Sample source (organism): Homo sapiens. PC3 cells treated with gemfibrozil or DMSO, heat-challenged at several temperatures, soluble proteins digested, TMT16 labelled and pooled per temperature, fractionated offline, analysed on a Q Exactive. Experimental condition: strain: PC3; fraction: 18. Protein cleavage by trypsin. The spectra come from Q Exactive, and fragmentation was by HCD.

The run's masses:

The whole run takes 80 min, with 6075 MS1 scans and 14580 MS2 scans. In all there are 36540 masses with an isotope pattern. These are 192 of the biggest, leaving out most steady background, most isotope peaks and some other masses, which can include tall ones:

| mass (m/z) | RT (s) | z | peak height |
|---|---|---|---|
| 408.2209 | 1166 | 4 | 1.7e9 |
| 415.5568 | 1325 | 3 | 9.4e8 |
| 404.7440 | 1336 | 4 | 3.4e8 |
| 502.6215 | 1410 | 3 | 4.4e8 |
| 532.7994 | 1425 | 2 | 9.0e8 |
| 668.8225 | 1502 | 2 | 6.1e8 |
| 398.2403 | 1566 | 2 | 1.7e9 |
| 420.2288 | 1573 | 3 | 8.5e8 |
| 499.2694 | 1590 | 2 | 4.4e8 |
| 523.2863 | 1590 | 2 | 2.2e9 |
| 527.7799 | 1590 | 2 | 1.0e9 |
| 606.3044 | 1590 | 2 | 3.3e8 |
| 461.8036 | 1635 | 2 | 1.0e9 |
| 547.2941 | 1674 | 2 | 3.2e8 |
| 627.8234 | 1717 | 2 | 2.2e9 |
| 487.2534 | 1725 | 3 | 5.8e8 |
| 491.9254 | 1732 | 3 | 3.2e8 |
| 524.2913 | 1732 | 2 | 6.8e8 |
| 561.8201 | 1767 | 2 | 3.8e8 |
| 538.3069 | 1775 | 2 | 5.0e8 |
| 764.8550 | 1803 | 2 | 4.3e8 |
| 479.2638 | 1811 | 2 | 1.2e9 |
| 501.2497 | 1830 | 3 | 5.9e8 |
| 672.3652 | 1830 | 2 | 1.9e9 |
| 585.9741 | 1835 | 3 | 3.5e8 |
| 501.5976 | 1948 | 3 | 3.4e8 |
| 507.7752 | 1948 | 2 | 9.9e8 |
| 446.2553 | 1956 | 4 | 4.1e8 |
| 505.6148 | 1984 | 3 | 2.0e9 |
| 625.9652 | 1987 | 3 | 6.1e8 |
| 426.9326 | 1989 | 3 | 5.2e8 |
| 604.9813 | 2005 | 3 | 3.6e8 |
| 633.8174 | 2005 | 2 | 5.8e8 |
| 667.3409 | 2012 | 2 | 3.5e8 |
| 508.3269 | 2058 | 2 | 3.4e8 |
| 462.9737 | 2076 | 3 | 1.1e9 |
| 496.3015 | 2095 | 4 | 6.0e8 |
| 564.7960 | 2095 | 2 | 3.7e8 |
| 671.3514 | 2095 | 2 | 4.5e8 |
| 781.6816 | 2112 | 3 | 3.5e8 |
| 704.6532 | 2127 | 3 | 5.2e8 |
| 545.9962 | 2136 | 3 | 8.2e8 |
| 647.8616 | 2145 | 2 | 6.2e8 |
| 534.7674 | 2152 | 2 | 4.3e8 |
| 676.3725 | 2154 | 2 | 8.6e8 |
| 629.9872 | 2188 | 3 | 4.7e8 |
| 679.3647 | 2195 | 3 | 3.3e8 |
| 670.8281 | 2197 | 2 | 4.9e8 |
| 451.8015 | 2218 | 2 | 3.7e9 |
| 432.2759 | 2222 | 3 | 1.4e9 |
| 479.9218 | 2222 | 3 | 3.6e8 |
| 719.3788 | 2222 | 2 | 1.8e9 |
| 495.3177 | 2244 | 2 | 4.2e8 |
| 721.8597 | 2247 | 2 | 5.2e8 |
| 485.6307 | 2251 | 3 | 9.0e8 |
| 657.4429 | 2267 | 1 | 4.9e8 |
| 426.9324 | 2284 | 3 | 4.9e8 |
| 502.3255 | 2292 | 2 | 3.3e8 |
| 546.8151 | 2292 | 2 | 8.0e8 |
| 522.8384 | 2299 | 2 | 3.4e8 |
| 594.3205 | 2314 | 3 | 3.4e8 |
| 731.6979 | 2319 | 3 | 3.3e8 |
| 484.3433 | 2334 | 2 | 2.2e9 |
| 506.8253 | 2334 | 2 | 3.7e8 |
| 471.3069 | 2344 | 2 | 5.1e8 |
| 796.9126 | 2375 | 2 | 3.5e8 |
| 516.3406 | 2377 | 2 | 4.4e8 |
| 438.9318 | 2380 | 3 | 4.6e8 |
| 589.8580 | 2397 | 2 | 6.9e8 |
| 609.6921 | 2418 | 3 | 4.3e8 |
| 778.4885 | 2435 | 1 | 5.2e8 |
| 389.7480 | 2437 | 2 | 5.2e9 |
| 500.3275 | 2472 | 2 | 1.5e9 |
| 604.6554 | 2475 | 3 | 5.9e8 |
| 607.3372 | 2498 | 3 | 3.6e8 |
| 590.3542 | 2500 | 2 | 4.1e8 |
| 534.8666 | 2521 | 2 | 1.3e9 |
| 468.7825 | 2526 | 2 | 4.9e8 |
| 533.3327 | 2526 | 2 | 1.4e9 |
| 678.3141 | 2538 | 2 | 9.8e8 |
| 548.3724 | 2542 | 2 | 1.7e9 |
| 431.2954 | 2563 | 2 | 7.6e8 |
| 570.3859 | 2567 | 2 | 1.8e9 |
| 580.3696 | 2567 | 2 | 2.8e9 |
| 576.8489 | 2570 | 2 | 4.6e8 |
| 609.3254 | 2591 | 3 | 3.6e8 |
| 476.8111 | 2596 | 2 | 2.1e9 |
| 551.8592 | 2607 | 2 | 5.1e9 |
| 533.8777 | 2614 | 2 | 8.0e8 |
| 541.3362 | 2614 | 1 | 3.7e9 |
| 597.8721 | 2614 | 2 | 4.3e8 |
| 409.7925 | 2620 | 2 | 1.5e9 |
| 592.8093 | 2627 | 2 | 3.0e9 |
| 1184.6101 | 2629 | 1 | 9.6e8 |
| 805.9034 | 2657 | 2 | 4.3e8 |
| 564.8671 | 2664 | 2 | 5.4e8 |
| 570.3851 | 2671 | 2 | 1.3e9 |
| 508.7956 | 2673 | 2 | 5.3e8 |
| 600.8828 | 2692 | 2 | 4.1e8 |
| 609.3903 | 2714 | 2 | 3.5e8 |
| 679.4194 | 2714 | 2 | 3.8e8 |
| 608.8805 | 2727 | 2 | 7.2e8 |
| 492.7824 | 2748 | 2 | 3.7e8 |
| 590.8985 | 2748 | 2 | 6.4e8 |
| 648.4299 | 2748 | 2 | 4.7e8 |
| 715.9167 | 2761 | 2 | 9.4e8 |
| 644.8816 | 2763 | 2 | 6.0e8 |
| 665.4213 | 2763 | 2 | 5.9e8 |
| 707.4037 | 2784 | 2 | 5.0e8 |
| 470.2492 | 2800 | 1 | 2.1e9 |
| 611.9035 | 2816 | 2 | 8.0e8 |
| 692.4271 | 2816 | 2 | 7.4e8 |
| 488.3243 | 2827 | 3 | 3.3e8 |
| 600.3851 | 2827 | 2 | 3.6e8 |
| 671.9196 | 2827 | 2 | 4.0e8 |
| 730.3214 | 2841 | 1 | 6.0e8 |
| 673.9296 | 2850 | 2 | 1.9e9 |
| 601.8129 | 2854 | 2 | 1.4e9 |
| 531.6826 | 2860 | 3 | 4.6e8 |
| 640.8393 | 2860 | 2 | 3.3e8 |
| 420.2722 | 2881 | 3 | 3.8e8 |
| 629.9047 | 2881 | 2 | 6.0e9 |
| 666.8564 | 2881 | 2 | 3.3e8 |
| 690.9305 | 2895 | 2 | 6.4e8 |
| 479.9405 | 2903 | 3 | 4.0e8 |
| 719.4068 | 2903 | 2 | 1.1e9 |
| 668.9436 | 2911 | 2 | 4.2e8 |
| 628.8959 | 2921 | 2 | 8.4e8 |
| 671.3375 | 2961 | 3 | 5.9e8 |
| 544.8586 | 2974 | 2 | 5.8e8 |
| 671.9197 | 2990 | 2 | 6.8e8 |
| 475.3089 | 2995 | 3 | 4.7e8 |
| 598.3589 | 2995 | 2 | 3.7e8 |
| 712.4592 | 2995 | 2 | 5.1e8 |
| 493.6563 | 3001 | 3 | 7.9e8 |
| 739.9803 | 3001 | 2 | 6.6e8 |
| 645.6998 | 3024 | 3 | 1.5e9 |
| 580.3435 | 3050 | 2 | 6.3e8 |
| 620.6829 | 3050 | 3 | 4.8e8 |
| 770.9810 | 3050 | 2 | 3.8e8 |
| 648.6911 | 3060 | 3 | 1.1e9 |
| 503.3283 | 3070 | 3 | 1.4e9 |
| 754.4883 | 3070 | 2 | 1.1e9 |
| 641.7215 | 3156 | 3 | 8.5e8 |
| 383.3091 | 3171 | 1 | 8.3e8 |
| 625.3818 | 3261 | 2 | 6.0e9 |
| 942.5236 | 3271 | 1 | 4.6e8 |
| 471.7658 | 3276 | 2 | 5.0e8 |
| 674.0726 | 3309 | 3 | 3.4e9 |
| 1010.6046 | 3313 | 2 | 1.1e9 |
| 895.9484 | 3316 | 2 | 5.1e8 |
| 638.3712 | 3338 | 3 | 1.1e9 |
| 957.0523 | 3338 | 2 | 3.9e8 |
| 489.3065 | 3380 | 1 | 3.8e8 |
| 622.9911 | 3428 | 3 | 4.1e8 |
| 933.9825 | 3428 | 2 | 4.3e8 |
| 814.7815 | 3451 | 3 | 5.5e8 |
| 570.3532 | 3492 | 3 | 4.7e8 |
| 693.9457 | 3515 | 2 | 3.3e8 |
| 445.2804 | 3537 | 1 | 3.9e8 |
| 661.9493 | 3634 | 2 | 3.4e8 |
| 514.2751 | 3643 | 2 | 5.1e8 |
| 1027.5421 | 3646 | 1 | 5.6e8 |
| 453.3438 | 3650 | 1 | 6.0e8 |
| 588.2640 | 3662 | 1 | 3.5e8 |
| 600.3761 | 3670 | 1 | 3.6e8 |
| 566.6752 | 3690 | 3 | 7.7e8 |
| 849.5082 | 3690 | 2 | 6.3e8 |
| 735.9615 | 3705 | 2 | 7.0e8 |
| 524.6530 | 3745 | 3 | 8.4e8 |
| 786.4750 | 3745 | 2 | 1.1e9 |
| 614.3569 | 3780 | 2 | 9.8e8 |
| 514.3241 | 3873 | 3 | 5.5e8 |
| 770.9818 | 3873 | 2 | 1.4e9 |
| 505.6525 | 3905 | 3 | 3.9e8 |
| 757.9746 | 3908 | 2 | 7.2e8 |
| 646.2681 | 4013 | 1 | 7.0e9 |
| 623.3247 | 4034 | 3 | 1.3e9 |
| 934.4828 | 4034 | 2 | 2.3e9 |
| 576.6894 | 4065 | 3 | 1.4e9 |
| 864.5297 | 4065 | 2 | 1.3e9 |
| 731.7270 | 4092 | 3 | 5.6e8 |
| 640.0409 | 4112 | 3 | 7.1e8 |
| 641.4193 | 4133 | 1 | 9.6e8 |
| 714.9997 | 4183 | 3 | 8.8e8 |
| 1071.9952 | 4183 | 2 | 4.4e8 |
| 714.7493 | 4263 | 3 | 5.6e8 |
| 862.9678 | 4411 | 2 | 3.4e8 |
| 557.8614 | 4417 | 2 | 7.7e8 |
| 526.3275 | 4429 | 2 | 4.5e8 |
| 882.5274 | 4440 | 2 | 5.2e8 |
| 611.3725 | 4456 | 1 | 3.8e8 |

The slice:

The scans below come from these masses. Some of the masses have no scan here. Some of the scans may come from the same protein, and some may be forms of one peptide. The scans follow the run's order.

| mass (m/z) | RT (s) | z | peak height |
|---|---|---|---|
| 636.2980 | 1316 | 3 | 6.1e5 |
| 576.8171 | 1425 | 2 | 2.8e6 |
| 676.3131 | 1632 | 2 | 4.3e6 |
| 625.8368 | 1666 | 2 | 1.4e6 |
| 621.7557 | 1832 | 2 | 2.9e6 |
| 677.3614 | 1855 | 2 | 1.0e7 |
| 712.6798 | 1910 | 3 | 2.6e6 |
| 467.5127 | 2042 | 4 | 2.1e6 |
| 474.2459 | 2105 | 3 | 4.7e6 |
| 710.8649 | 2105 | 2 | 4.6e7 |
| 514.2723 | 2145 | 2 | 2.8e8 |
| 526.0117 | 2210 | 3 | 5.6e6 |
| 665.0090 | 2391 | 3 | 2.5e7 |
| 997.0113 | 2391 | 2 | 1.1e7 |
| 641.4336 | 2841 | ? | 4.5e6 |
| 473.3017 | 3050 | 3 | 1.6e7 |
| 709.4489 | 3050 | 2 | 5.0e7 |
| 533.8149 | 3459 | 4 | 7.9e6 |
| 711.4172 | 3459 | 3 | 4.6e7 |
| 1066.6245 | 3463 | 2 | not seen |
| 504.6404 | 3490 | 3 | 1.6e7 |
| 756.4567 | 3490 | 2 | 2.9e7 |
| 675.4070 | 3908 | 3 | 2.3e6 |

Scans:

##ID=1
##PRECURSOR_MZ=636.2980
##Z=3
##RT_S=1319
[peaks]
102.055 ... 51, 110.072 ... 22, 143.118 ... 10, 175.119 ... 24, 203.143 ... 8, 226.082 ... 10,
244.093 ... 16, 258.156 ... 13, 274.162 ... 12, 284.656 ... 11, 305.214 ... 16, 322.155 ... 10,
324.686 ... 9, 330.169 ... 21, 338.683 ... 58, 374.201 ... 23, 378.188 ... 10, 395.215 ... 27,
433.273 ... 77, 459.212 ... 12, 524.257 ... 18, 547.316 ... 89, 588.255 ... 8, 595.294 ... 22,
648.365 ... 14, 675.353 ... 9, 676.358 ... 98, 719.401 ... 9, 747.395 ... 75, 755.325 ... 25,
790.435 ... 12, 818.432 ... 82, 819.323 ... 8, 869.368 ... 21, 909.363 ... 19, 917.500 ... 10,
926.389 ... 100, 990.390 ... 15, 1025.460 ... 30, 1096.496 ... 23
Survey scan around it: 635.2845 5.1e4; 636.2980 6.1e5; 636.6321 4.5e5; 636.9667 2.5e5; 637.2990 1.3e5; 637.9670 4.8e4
Top hit: (tmtpro)-QNEAAVGNC(cam)AEHM(ox)R
Probability: 0.99
From: Coiled-coil-helix-coiled-coil-helix domain-containing protein 5 (CHCHD5, Q9BSY4)
Peak assignments: 926.389 = y8-CH4SO, 676.358 = b3, 547.316 = b2, 818.432 = b5, 433.273 = b1, 747.395 = b4, 102.055 = imm(E), 1025.460 = y9-CH4SO, 395.215 = y3-CH4SO, 755.325 = y6-CH4SO, 175.119 = y1, 1096.496 = y10-CH4SO, 595.294 = y5-CH4SO, 110.072 = imm(H), 869.368 = y7-CH4SO, 524.257 = y4-CH4SO, 305.214 = whole tag, 244.093 = int. NE, 990.390 = y8, 648.365 = a3, 258.156 = y2-CH4SO, 790.435 = a5, 459.212 = y3, 322.155 = y2, 917.500 = b6, 226.082 = int. NE-H2O, 719.401 = a4, 819.323 = y6, 588.255 = y4

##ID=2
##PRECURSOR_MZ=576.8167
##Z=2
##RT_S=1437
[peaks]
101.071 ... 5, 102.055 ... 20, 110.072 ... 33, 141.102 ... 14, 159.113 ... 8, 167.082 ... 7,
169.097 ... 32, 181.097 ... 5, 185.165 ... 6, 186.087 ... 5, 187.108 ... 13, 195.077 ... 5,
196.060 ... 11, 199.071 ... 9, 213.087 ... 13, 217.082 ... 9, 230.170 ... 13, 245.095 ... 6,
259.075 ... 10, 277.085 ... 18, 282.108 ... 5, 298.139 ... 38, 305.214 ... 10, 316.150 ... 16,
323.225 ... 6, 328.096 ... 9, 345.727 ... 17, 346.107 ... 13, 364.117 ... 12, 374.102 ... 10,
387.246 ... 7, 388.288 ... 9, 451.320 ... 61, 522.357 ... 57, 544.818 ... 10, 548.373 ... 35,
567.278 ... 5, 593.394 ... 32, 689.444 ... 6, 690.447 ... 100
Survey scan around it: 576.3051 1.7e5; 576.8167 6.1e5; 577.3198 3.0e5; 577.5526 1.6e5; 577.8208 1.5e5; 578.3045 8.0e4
Top hit: VSEM(ox)PAAK(tmtpro)
Probability: 0.99
From: General transcription factor IIF subunit 1 (GTF2F1, P35269)
Peak assignments: 690.447 = y4, 451.320 = y1, 522.357 = y2, 298.139 = b3-H2O, 169.097 = b2-H2O, 593.394 = y3, 102.055 = imm(E), 277.085 = int. EM(ox), 345.727 = y4++, 316.150 = b3, 346.107 = int. SEM(ox)-H2O, 187.108 = b2, 364.117 = int. SEM(ox), 544.818 = precursor-CH4SO++, 259.075 = int. EM(ox)-H2O, 305.214 = whole tag, 217.082 = int. SE, 199.071 = int. SE-H2O, 159.113 = a2, 245.095 = int. M(ox)P, 567.278 = b6-CH4SO

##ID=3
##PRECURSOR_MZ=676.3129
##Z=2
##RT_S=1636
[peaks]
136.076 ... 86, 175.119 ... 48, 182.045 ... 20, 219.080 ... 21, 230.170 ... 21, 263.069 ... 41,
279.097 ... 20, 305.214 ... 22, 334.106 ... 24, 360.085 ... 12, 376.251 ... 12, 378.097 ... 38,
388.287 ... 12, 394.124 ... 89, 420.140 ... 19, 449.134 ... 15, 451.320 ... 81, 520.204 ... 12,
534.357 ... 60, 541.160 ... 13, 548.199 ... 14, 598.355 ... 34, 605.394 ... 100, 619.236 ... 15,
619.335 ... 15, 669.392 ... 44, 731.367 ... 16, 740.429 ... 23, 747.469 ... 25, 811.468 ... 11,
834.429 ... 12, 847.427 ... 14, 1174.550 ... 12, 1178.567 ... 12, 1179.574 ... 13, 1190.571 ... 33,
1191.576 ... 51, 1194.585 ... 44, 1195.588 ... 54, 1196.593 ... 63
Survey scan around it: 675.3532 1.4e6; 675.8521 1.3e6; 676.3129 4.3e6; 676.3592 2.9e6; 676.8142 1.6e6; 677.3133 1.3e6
Top hit: YDDM(ox)ASAMK(tmtpro)
Probability: 0.65
Alternatives: YDDMASAM(ox)K(tmtpro) - 0.30
The doubt is over which residue is modified.
From: 14-3-3 protein eta (YWHAH, Q04917)
Peak assignments (first sequence): 394.124 = b3, 136.076 = imm(Y), 451.320 = y1, 378.097 = int. DDM(ox), 334.106 = int. DM(ox)A, 740.429 = y4, 305.214 = whole tag, 279.097 = b2, 449.134 = int. DDM(ox)A, 548.199 = b5-CH4SO, 541.160 = b4, 811.468 = y5

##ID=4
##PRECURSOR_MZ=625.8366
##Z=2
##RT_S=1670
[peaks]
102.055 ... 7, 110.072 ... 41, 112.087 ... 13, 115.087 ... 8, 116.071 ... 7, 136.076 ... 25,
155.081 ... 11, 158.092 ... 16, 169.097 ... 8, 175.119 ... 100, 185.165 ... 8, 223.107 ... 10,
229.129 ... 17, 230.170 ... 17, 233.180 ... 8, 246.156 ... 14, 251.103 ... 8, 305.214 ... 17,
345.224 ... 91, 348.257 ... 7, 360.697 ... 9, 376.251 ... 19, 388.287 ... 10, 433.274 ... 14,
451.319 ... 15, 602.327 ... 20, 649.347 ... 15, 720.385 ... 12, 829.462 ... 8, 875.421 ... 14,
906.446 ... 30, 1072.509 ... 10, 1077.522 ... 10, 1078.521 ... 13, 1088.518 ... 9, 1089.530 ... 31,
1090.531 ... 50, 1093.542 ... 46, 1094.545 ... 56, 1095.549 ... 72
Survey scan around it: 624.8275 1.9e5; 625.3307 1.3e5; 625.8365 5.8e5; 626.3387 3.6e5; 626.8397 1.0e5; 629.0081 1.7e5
Top hit: (tmtpro)-AGSEAADVAR
Probability: 0.99
From: A-kinase anchor protein 5 (AKAP5, P24588)
Peak assignments: 175.119 = y1, 345.224 = y3, 906.446 = b7, 602.327 = y6, 376.251 = b1, 229.129 = y2-NH3, 305.214 = whole tag, 158.092 = y1-NH3, 649.347 = b4, 246.156 = y2, 875.421 = y9, 433.274 = b2, 112.087 = imm(R-NH3), 720.385 = b5, 102.055 = imm(E), 348.257 = a1

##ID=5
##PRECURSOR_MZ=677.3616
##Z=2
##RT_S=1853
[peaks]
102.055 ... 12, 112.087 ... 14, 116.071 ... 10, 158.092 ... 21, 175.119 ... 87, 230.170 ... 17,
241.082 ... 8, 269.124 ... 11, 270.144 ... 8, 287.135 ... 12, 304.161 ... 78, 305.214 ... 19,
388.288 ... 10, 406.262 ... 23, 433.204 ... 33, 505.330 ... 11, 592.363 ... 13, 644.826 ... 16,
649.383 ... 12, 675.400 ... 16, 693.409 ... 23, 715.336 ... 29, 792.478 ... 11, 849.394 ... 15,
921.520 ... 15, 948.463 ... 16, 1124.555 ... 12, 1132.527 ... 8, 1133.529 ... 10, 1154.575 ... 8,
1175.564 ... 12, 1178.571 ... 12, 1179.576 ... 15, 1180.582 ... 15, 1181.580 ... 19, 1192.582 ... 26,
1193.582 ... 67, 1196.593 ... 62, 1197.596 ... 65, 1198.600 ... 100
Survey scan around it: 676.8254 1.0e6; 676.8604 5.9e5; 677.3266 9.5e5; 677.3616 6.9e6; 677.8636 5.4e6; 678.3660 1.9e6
Top hit: (tmtpro)-TVSTVEEER
Probability: 0.99
From: Persulfide dioxygenase ETHE1, mitochondrial (ETHE1, O95571)
Peak assignments: 175.119 = y1, 304.161 = y2, 433.204 = y3, 693.409 = b4, 406.262 = b1, 158.092 = y1-NH3, 305.214 = whole tag, 675.400 = b4-H2O, 948.463 = y8, 921.520 = b6, 849.394 = y7, 112.087 = imm(R-NH3), 592.363 = b3, 102.055 = imm(E), 287.135 = y2-NH3, 792.478 = b5, 505.330 = b2

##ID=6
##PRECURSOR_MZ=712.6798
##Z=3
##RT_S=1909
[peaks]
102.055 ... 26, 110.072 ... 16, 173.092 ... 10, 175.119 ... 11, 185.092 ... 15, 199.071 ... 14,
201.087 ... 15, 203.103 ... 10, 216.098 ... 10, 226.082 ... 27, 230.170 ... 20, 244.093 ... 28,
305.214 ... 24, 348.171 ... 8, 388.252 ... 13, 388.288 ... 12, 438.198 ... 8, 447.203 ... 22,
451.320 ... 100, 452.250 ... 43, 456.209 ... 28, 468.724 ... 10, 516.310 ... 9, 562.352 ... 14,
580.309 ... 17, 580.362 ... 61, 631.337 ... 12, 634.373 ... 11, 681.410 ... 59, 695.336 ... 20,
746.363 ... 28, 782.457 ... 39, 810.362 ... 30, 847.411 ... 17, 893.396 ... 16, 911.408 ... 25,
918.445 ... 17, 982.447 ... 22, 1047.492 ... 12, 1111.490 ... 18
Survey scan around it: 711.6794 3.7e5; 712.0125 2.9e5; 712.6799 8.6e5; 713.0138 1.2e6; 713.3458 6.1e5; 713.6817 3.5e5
Top hit: (tmtpro)-M(ox)QN(deam)DTAENETTEK(tmtpro)
Probability: 0.99
From: Caldesmon (CALD1, Q05682)
Peak assignments: 451.320 = y1, 580.362 = y2, 681.410 = y3, 452.250 = b1, 782.457 = y4, 810.362 = b4, 244.093 = int. QN(deam), 746.363 = b4-CH4SO, 102.055 = imm(E), 911.408 = b5, 305.214 = whole tag, 982.447 = b6, 695.336 = b3, 1111.490 = b7, 918.445 = b6-CH4SO, 847.411 = b5-CH4SO, 580.309 = b2, 893.396 = b5-H2O, 201.087 = int. AE, 185.092 = int. TT-H2O, 562.352 = y2-H2O, 631.337 = b3-CH4SO, 1047.492 = b7-CH4SO, 203.103 = int. TT, 173.092 = int. TA, 216.098 = int. QN(deam)-CO, 516.310 = b2-CH4SO

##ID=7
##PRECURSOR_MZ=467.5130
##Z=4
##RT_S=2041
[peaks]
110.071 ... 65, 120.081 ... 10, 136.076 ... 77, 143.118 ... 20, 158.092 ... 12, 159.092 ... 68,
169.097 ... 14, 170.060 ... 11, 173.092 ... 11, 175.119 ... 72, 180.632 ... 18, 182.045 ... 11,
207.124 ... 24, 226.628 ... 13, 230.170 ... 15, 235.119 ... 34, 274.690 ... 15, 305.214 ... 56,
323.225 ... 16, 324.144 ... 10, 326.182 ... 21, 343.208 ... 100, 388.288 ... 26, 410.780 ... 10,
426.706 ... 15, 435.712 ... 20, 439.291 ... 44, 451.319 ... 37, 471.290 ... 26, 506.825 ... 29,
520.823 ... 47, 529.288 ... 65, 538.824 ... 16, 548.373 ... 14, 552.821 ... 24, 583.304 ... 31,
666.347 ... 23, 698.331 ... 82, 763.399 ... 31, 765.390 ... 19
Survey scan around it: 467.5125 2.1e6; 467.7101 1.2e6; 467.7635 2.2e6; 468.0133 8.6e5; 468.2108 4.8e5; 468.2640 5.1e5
Top hit: (tmtpro)-M(ox)K(tmtpro)GYPHWPAR
Probability: 0.99
From: Hepatoma-derived growth factor-related protein 2 (HDGFL2, Q7Z4V5) (or a close relative)
Peak assignments: 343.208 = y3, 136.076 = imm(Y), 175.119 = y1, 159.092 = imm(W), 529.288 = y4, 110.071 = imm(H), 305.214 = whole tag, 235.119 = int. PH, 763.399 = y6, 471.290 = b3++, 552.821 = b4++, 207.124 = int. PH-CO, 666.347 = y5, 326.182 = y3-NH3, 169.097 = int. PA, 158.092 = y1-NH3, 324.144 = int. HW

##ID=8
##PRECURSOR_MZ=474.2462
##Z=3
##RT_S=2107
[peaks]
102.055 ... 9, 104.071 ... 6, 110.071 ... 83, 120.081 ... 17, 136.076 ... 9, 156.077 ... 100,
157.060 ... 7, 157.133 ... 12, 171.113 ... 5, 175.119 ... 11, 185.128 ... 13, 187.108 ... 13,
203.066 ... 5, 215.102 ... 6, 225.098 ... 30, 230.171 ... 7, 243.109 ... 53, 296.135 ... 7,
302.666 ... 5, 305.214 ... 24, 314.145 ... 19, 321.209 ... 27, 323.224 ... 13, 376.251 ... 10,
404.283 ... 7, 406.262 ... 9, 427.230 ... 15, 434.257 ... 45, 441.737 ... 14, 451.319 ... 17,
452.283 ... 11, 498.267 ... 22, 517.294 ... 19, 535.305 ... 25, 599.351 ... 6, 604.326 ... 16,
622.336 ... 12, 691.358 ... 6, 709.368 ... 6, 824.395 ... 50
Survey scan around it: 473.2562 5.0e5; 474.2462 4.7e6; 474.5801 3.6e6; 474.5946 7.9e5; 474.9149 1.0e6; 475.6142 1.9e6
Top hit: (tmtpro)-ETSSDVALASH
Probability: 0.99
From: DNA fragmentation factor subunit alpha (DFFA, O00273)
Peak assignments: 156.077 = y1, 110.071 = imm(H), 243.109 = y2, 824.395 = b5, 434.257 = b1, 225.098 = y2-H2O, 535.305 = b2, 305.214 = whole tag, 498.267 = y5, 314.145 = y3, 517.294 = b2-H2O, 604.326 = b3-H2O, 427.230 = y4, 185.128 = int. AL, 187.108 = int. DV-CO, 157.133 = int. AL-CO, 622.336 = b3, 406.262 = a1, 102.055 = imm(E), 296.135 = y3-H2O, 691.358 = b4-H2O, 215.102 = int. DV, 709.368 = b4, 203.066 = int. SD, 171.113 = int. VA

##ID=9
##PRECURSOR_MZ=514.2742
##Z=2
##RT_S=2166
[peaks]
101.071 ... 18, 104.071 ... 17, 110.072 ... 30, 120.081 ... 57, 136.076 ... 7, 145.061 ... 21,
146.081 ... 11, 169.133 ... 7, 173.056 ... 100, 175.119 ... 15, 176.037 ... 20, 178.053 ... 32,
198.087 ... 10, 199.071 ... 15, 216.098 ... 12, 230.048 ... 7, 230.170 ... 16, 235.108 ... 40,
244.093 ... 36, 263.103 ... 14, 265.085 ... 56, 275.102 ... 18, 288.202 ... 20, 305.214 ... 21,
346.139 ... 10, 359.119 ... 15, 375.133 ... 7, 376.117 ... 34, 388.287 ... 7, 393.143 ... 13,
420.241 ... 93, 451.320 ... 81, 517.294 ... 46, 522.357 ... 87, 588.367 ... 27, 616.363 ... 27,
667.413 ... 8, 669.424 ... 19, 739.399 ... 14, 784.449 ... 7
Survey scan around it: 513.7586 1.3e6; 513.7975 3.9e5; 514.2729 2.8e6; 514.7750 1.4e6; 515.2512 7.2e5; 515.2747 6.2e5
Top hit: no confident match

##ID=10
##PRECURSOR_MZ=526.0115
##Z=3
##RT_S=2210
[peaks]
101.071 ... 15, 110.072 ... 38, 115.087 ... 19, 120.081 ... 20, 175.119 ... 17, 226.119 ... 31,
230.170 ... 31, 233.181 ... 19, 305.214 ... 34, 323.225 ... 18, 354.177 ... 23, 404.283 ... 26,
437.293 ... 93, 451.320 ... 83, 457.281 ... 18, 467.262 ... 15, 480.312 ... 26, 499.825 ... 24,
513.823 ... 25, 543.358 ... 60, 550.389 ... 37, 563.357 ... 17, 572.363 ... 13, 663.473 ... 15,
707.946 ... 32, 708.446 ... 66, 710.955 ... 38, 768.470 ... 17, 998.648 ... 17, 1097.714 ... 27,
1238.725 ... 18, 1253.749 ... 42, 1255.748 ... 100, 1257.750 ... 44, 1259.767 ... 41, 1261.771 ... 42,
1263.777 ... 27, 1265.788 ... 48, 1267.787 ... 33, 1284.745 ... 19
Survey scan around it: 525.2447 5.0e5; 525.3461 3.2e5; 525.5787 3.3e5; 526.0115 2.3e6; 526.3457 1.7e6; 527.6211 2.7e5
Top hit: (tmtpro)-VRPQQLVK(tmtpro)
Probability: 0.99
From: Inter-alpha-trypsin inhibitor heavy chain H4 (ITIH4, Q14624)
Peak assignments: 451.320 = y1, 543.358 = b2-NH3, 550.389 = y2, 305.214 = whole tag, 404.283 = b1, 513.823 = b6++, 354.177 = int. PQQ, 457.281 = b5++, 563.357 = b7++, 768.470 = b4-NH3, 663.473 = y3, 101.071 = imm(Q), 467.262 = int. PQQL

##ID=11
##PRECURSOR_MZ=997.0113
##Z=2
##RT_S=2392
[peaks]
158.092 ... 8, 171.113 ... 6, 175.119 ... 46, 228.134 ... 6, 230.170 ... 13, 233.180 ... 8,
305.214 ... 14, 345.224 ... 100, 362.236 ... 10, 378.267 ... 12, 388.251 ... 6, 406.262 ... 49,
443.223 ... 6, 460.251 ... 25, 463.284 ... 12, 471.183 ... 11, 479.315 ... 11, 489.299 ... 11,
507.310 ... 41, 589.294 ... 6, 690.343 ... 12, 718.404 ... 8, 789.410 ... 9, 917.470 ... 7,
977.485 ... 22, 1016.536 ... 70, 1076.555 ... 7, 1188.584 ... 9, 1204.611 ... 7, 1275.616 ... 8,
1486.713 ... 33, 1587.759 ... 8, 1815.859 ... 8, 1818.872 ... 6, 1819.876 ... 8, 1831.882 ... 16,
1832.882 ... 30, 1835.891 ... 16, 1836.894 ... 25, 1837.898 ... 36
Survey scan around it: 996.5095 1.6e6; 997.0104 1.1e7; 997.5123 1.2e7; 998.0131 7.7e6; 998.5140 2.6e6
Top hit: (tmtpro)-TTPNSGDVQVTEDAVR
Probability: 0.99
From: General transcription factor IIF subunit 1 (GTF2F1, P35269)
Peak assignments: 345.224 = y3, 1016.536 = y9, 406.262 = b1, 175.119 = y1, 507.310 = b2, 1486.713 = y14, 460.251 = y4, 977.485 = b7, 305.214 = whole tag, 690.343 = y6, 378.267 = a1, 471.183 = int. PNSGD, 489.299 = b2-H2O, 479.315 = a2, 789.410 = y7, 1188.584 = y11, 1275.616 = y12, 1587.759 = y15, 718.404 = b4, 158.092 = y1-NH3, 1076.555 = b8, 917.470 = y8, 1204.611 = b9, 228.134 = int. VQ, 443.223 = y4-NH3, 589.294 = y5, 171.113 = int. AV

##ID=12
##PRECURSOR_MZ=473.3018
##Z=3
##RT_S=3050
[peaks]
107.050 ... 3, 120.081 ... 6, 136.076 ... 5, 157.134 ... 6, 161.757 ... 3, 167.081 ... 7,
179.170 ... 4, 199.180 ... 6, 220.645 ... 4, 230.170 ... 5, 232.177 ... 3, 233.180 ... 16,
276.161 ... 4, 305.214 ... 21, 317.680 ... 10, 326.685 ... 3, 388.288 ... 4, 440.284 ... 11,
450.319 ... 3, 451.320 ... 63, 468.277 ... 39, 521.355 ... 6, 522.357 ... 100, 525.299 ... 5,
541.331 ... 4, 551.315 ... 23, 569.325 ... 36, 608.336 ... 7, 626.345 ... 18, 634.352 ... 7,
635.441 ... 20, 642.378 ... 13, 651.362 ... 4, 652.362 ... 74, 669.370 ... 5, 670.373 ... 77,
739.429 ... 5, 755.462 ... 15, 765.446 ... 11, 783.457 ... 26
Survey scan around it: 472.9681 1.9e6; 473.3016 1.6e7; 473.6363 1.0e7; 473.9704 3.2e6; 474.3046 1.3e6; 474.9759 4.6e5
Top hit: (tmtpro)-YTTLIAK(tmtpro)
Probability: 0.98
From: Testin (TES, Q9UGI8)
Peak assignments: 522.357 = y2, 670.373 = b3, 652.362 = b3-H2O, 451.320 = y1, 468.277 = b1, 569.325 = b2, 783.457 = b4, 551.315 = b2-H2O, 305.214 = whole tag, 635.441 = y3, 755.462 = a4, 642.378 = a3, 440.284 = a1, 765.446 = b4-H2O, 136.076 = imm(Y), 541.331 = a2

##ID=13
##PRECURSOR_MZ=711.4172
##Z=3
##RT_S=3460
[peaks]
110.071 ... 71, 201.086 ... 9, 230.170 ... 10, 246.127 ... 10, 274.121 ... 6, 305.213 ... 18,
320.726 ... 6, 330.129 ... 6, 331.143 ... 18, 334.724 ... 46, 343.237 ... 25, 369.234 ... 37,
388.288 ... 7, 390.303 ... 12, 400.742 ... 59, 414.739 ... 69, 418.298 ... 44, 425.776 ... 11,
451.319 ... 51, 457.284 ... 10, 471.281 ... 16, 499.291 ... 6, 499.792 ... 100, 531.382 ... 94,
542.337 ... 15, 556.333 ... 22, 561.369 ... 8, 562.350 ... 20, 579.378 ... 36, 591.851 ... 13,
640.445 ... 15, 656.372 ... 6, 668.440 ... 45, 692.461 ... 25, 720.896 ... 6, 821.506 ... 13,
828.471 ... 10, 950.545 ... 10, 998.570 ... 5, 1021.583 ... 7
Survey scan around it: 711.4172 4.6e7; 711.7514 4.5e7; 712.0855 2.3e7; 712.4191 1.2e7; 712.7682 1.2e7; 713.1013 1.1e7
Top hit: (tmtpro)-ILHC(cam)LGLAEEIQK(tmtpro)
Probability: 0.99
From: Biliverdin reductase A (BLVRA, P53004)
Peak assignments: 499.792 = b6++, 531.382 = b2, 110.071 = imm(H), 414.739 = b4++, 451.319 = y1, 334.724 = b3++, 668.440 = b3, 418.298 = b1, 579.378 = y2, 692.461 = y3, 556.333 = b7++, 562.350 = y2-NH3, 305.213 = whole tag, 331.143 = int. C(cam)LG, 471.281 = b5++, 640.445 = a3, 591.851 = b8++, 821.506 = y4, 390.303 = a1, 246.127 = int. C(cam)L-CO, 828.471 = b4, 950.545 = y5, 201.086 = int. AE, 561.369 = y2-H2O, 1021.583 = y6, 656.372 = b9++, 720.896 = b10++, 274.121 = int. C(cam)L, 330.129 = int. AEE, 998.570 = b6

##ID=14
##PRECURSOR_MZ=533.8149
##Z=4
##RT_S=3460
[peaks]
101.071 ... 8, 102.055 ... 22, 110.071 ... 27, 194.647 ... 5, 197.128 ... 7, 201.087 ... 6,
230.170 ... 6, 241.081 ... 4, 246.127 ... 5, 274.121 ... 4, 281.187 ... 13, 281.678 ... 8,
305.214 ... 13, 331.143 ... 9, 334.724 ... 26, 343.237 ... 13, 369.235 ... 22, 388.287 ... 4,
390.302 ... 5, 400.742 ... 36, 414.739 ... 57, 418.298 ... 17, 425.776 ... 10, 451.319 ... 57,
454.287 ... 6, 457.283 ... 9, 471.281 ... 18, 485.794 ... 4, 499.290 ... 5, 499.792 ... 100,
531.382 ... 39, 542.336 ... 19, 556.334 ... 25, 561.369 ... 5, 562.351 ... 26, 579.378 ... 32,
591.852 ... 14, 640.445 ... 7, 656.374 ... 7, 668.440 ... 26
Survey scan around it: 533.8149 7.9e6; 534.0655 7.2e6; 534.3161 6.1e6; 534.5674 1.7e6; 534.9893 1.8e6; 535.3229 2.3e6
The same neutral mass as scan 13, in a different charge state and at about the same time. Shared peaks include that scan's b4++, b5++, b6++, b7++, b8++, b9++, y1 and y2.
Top hit: (tmtpro)-ILHC(cam)LGLAEEIQK(tmtpro)
Probability: 0.99
From: Biliverdin reductase A (BLVRA, P53004)
Peak assignments: 499.792 = b6++, 451.319 = y1, 414.739 = b4++, 531.382 = b2, 579.378 = y2, 110.071 = imm(H), 334.724 = b3++, 562.351 = y2-NH3, 668.440 = b3, 556.334 = b7++, 102.055 = imm(E), 471.281 = b5++, 418.298 = b1, 591.852 = b8++, 305.214 = whole tag, 331.143 = int. C(cam)LG, 281.678 = y2-NH3++, 101.071 = imm(Q), 656.374 = b9++, 640.445 = a3, 201.087 = int. AE, 390.302 = a1, 561.369 = y2-H2O, 246.127 = int. C(cam)L-CO, 274.121 = int. C(cam)L

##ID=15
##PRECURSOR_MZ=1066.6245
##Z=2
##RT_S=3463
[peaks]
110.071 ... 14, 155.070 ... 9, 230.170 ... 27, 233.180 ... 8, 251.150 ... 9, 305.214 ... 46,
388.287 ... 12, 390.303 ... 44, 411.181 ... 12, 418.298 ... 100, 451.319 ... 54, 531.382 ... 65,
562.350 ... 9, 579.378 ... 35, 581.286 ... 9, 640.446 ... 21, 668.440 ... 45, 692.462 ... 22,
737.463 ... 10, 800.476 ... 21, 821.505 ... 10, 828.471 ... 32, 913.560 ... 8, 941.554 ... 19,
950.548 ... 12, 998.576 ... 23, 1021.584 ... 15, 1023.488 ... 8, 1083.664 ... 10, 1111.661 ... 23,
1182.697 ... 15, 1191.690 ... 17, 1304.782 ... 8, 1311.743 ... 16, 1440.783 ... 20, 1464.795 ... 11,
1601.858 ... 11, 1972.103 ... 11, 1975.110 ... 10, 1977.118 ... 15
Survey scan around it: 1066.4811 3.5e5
The same neutral mass as scan 14, at another charge and at about the same time. Recurring here: scan 14's b1, b2, b3, y1 and y2.
Top hit: (tmtpro)-ILHC(cam)LGLAEEIQK(tmtpro)
Probability: 0.99
From: Biliverdin reductase A (BLVRA, P53004)
Peak assignments: 418.298 = b1, 531.382 = b2, 451.319 = y1, 305.214 = whole tag, 668.440 = b3, 390.303 = a1, 579.378 = y2, 828.471 = b4, 1111.661 = b7, 998.576 = b6, 692.462 = y3, 640.446 = a3, 800.476 = a4, 1440.783 = b10, 941.554 = b5, 1191.690 = y8, 1311.743 = b9, 1021.584 = y6, 1182.697 = b8, 110.071 = imm(H), 950.548 = y5, 411.181 = int. LHC(cam), 1601.858 = y11, 1464.795 = y10, 821.505 = y4, 1083.664 = a7, 251.150 = int. LH, 562.350 = y2-NH3, 1304.782 = y9, 913.560 = a5

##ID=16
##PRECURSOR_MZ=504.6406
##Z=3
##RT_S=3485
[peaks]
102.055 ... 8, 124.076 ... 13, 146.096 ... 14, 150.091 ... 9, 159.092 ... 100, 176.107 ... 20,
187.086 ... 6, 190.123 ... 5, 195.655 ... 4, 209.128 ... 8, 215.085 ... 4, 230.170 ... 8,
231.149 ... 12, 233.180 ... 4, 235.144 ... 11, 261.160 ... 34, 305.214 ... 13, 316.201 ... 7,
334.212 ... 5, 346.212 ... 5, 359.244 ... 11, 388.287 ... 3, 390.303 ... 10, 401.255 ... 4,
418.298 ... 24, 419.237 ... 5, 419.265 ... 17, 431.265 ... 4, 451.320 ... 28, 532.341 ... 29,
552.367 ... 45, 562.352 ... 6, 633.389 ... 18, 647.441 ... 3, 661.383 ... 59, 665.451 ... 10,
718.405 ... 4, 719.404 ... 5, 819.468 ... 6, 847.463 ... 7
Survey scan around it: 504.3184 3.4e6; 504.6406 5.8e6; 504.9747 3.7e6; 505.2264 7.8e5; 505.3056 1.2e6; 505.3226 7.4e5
Top hit: (tmtpro)-INEWLTK(tmtpro)
Probability: 0.98
From: Caldesmon (CALD1, Q05682)
Peak assignments: 159.092 = imm(W), 661.383 = b3, 552.367 = y2, 532.341 = b2, 451.320 = y1, 418.298 = b1, 633.389 = a3, 305.214 = whole tag, 390.303 = a1, 665.451 = y3, 102.055 = imm(E), 847.463 = b4, 819.468 = a4, 647.441 = y3-H2O

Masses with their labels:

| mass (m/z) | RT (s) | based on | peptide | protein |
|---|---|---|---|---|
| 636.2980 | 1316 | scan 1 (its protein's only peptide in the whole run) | (tmtpro)-QNEAAVGNC(cam)AEHM(ox)R | CHCHD5 (rests on one peptide) |
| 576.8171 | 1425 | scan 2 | VSEM(ox)PAAK(tmtpro) | GTF2F1 |
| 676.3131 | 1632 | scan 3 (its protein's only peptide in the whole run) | YDDM(ox)ASAMK(tmtpro) (site uncertain) | YWHAH (rests on one peptide) |
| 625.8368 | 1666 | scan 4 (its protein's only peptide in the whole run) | (tmtpro)-AGSEAADVAR | AKAP5 (rests on one peptide) |
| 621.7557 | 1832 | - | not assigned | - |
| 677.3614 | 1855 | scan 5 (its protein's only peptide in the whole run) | (tmtpro)-TVSTVEEER | ETHE1 (rests on one peptide) |
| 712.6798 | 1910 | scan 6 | (tmtpro)-M(ox)QN(deam)DTAENETTEK(tmtpro) | CALD1 |
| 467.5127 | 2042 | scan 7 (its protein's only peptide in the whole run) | (tmtpro)-M(ox)K(tmtpro)GYPHWPAR | HDGFL2 (or a close relative) (rests on one peptide) |
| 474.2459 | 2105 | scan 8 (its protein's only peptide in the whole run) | (tmtpro)-ETSSDVALASH | DFFA (rests on one peptide) |
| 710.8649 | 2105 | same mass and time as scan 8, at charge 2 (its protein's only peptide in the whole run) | (tmtpro)-ETSSDVALASH | DFFA (rests on one peptide) |
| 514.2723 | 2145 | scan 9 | not assigned | - |
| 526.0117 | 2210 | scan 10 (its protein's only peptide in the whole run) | (tmtpro)-VRPQQLVK(tmtpro) | ITIH4 (rests on one peptide) |
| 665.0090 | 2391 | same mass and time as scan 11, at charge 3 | (tmtpro)-TTPNSGDVQVTEDAVR | GTF2F1 |
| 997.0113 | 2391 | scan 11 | (tmtpro)-TTPNSGDVQVTEDAVR | GTF2F1 |
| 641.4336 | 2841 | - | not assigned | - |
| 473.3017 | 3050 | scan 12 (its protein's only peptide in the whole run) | (tmtpro)-YTTLIAK(tmtpro) | TES (rests on one peptide) |
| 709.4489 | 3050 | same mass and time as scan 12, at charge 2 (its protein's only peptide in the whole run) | (tmtpro)-YTTLIAK(tmtpro) | TES (rests on one peptide) |
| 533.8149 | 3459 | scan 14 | (tmtpro)-ILHC(cam)LGLAEEIQK(tmtpro) | BLVRA |
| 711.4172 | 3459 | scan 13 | (tmtpro)-ILHC(cam)LGLAEEIQK(tmtpro) | BLVRA |
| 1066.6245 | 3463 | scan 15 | (tmtpro)-ILHC(cam)LGLAEEIQK(tmtpro) | BLVRA |
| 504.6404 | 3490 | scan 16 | (tmtpro)-INEWLTK(tmtpro) | CALD1 |
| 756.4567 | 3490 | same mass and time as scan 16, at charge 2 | (tmtpro)-INEWLTK(tmtpro) | CALD1 |
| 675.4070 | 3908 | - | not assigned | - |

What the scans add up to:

- Scans 2 and 11: 2 peptides of General transcription factor IIF subunit 1 (GTF2F1, P35269). These scans cover residues 414-421 and 445-460 of its 517 residues.
- Scans 6 and 16: 2 peptides of Caldesmon (CALD1, Q05682). These scans cover residues 137-149 and 746-752 of its 793 residues.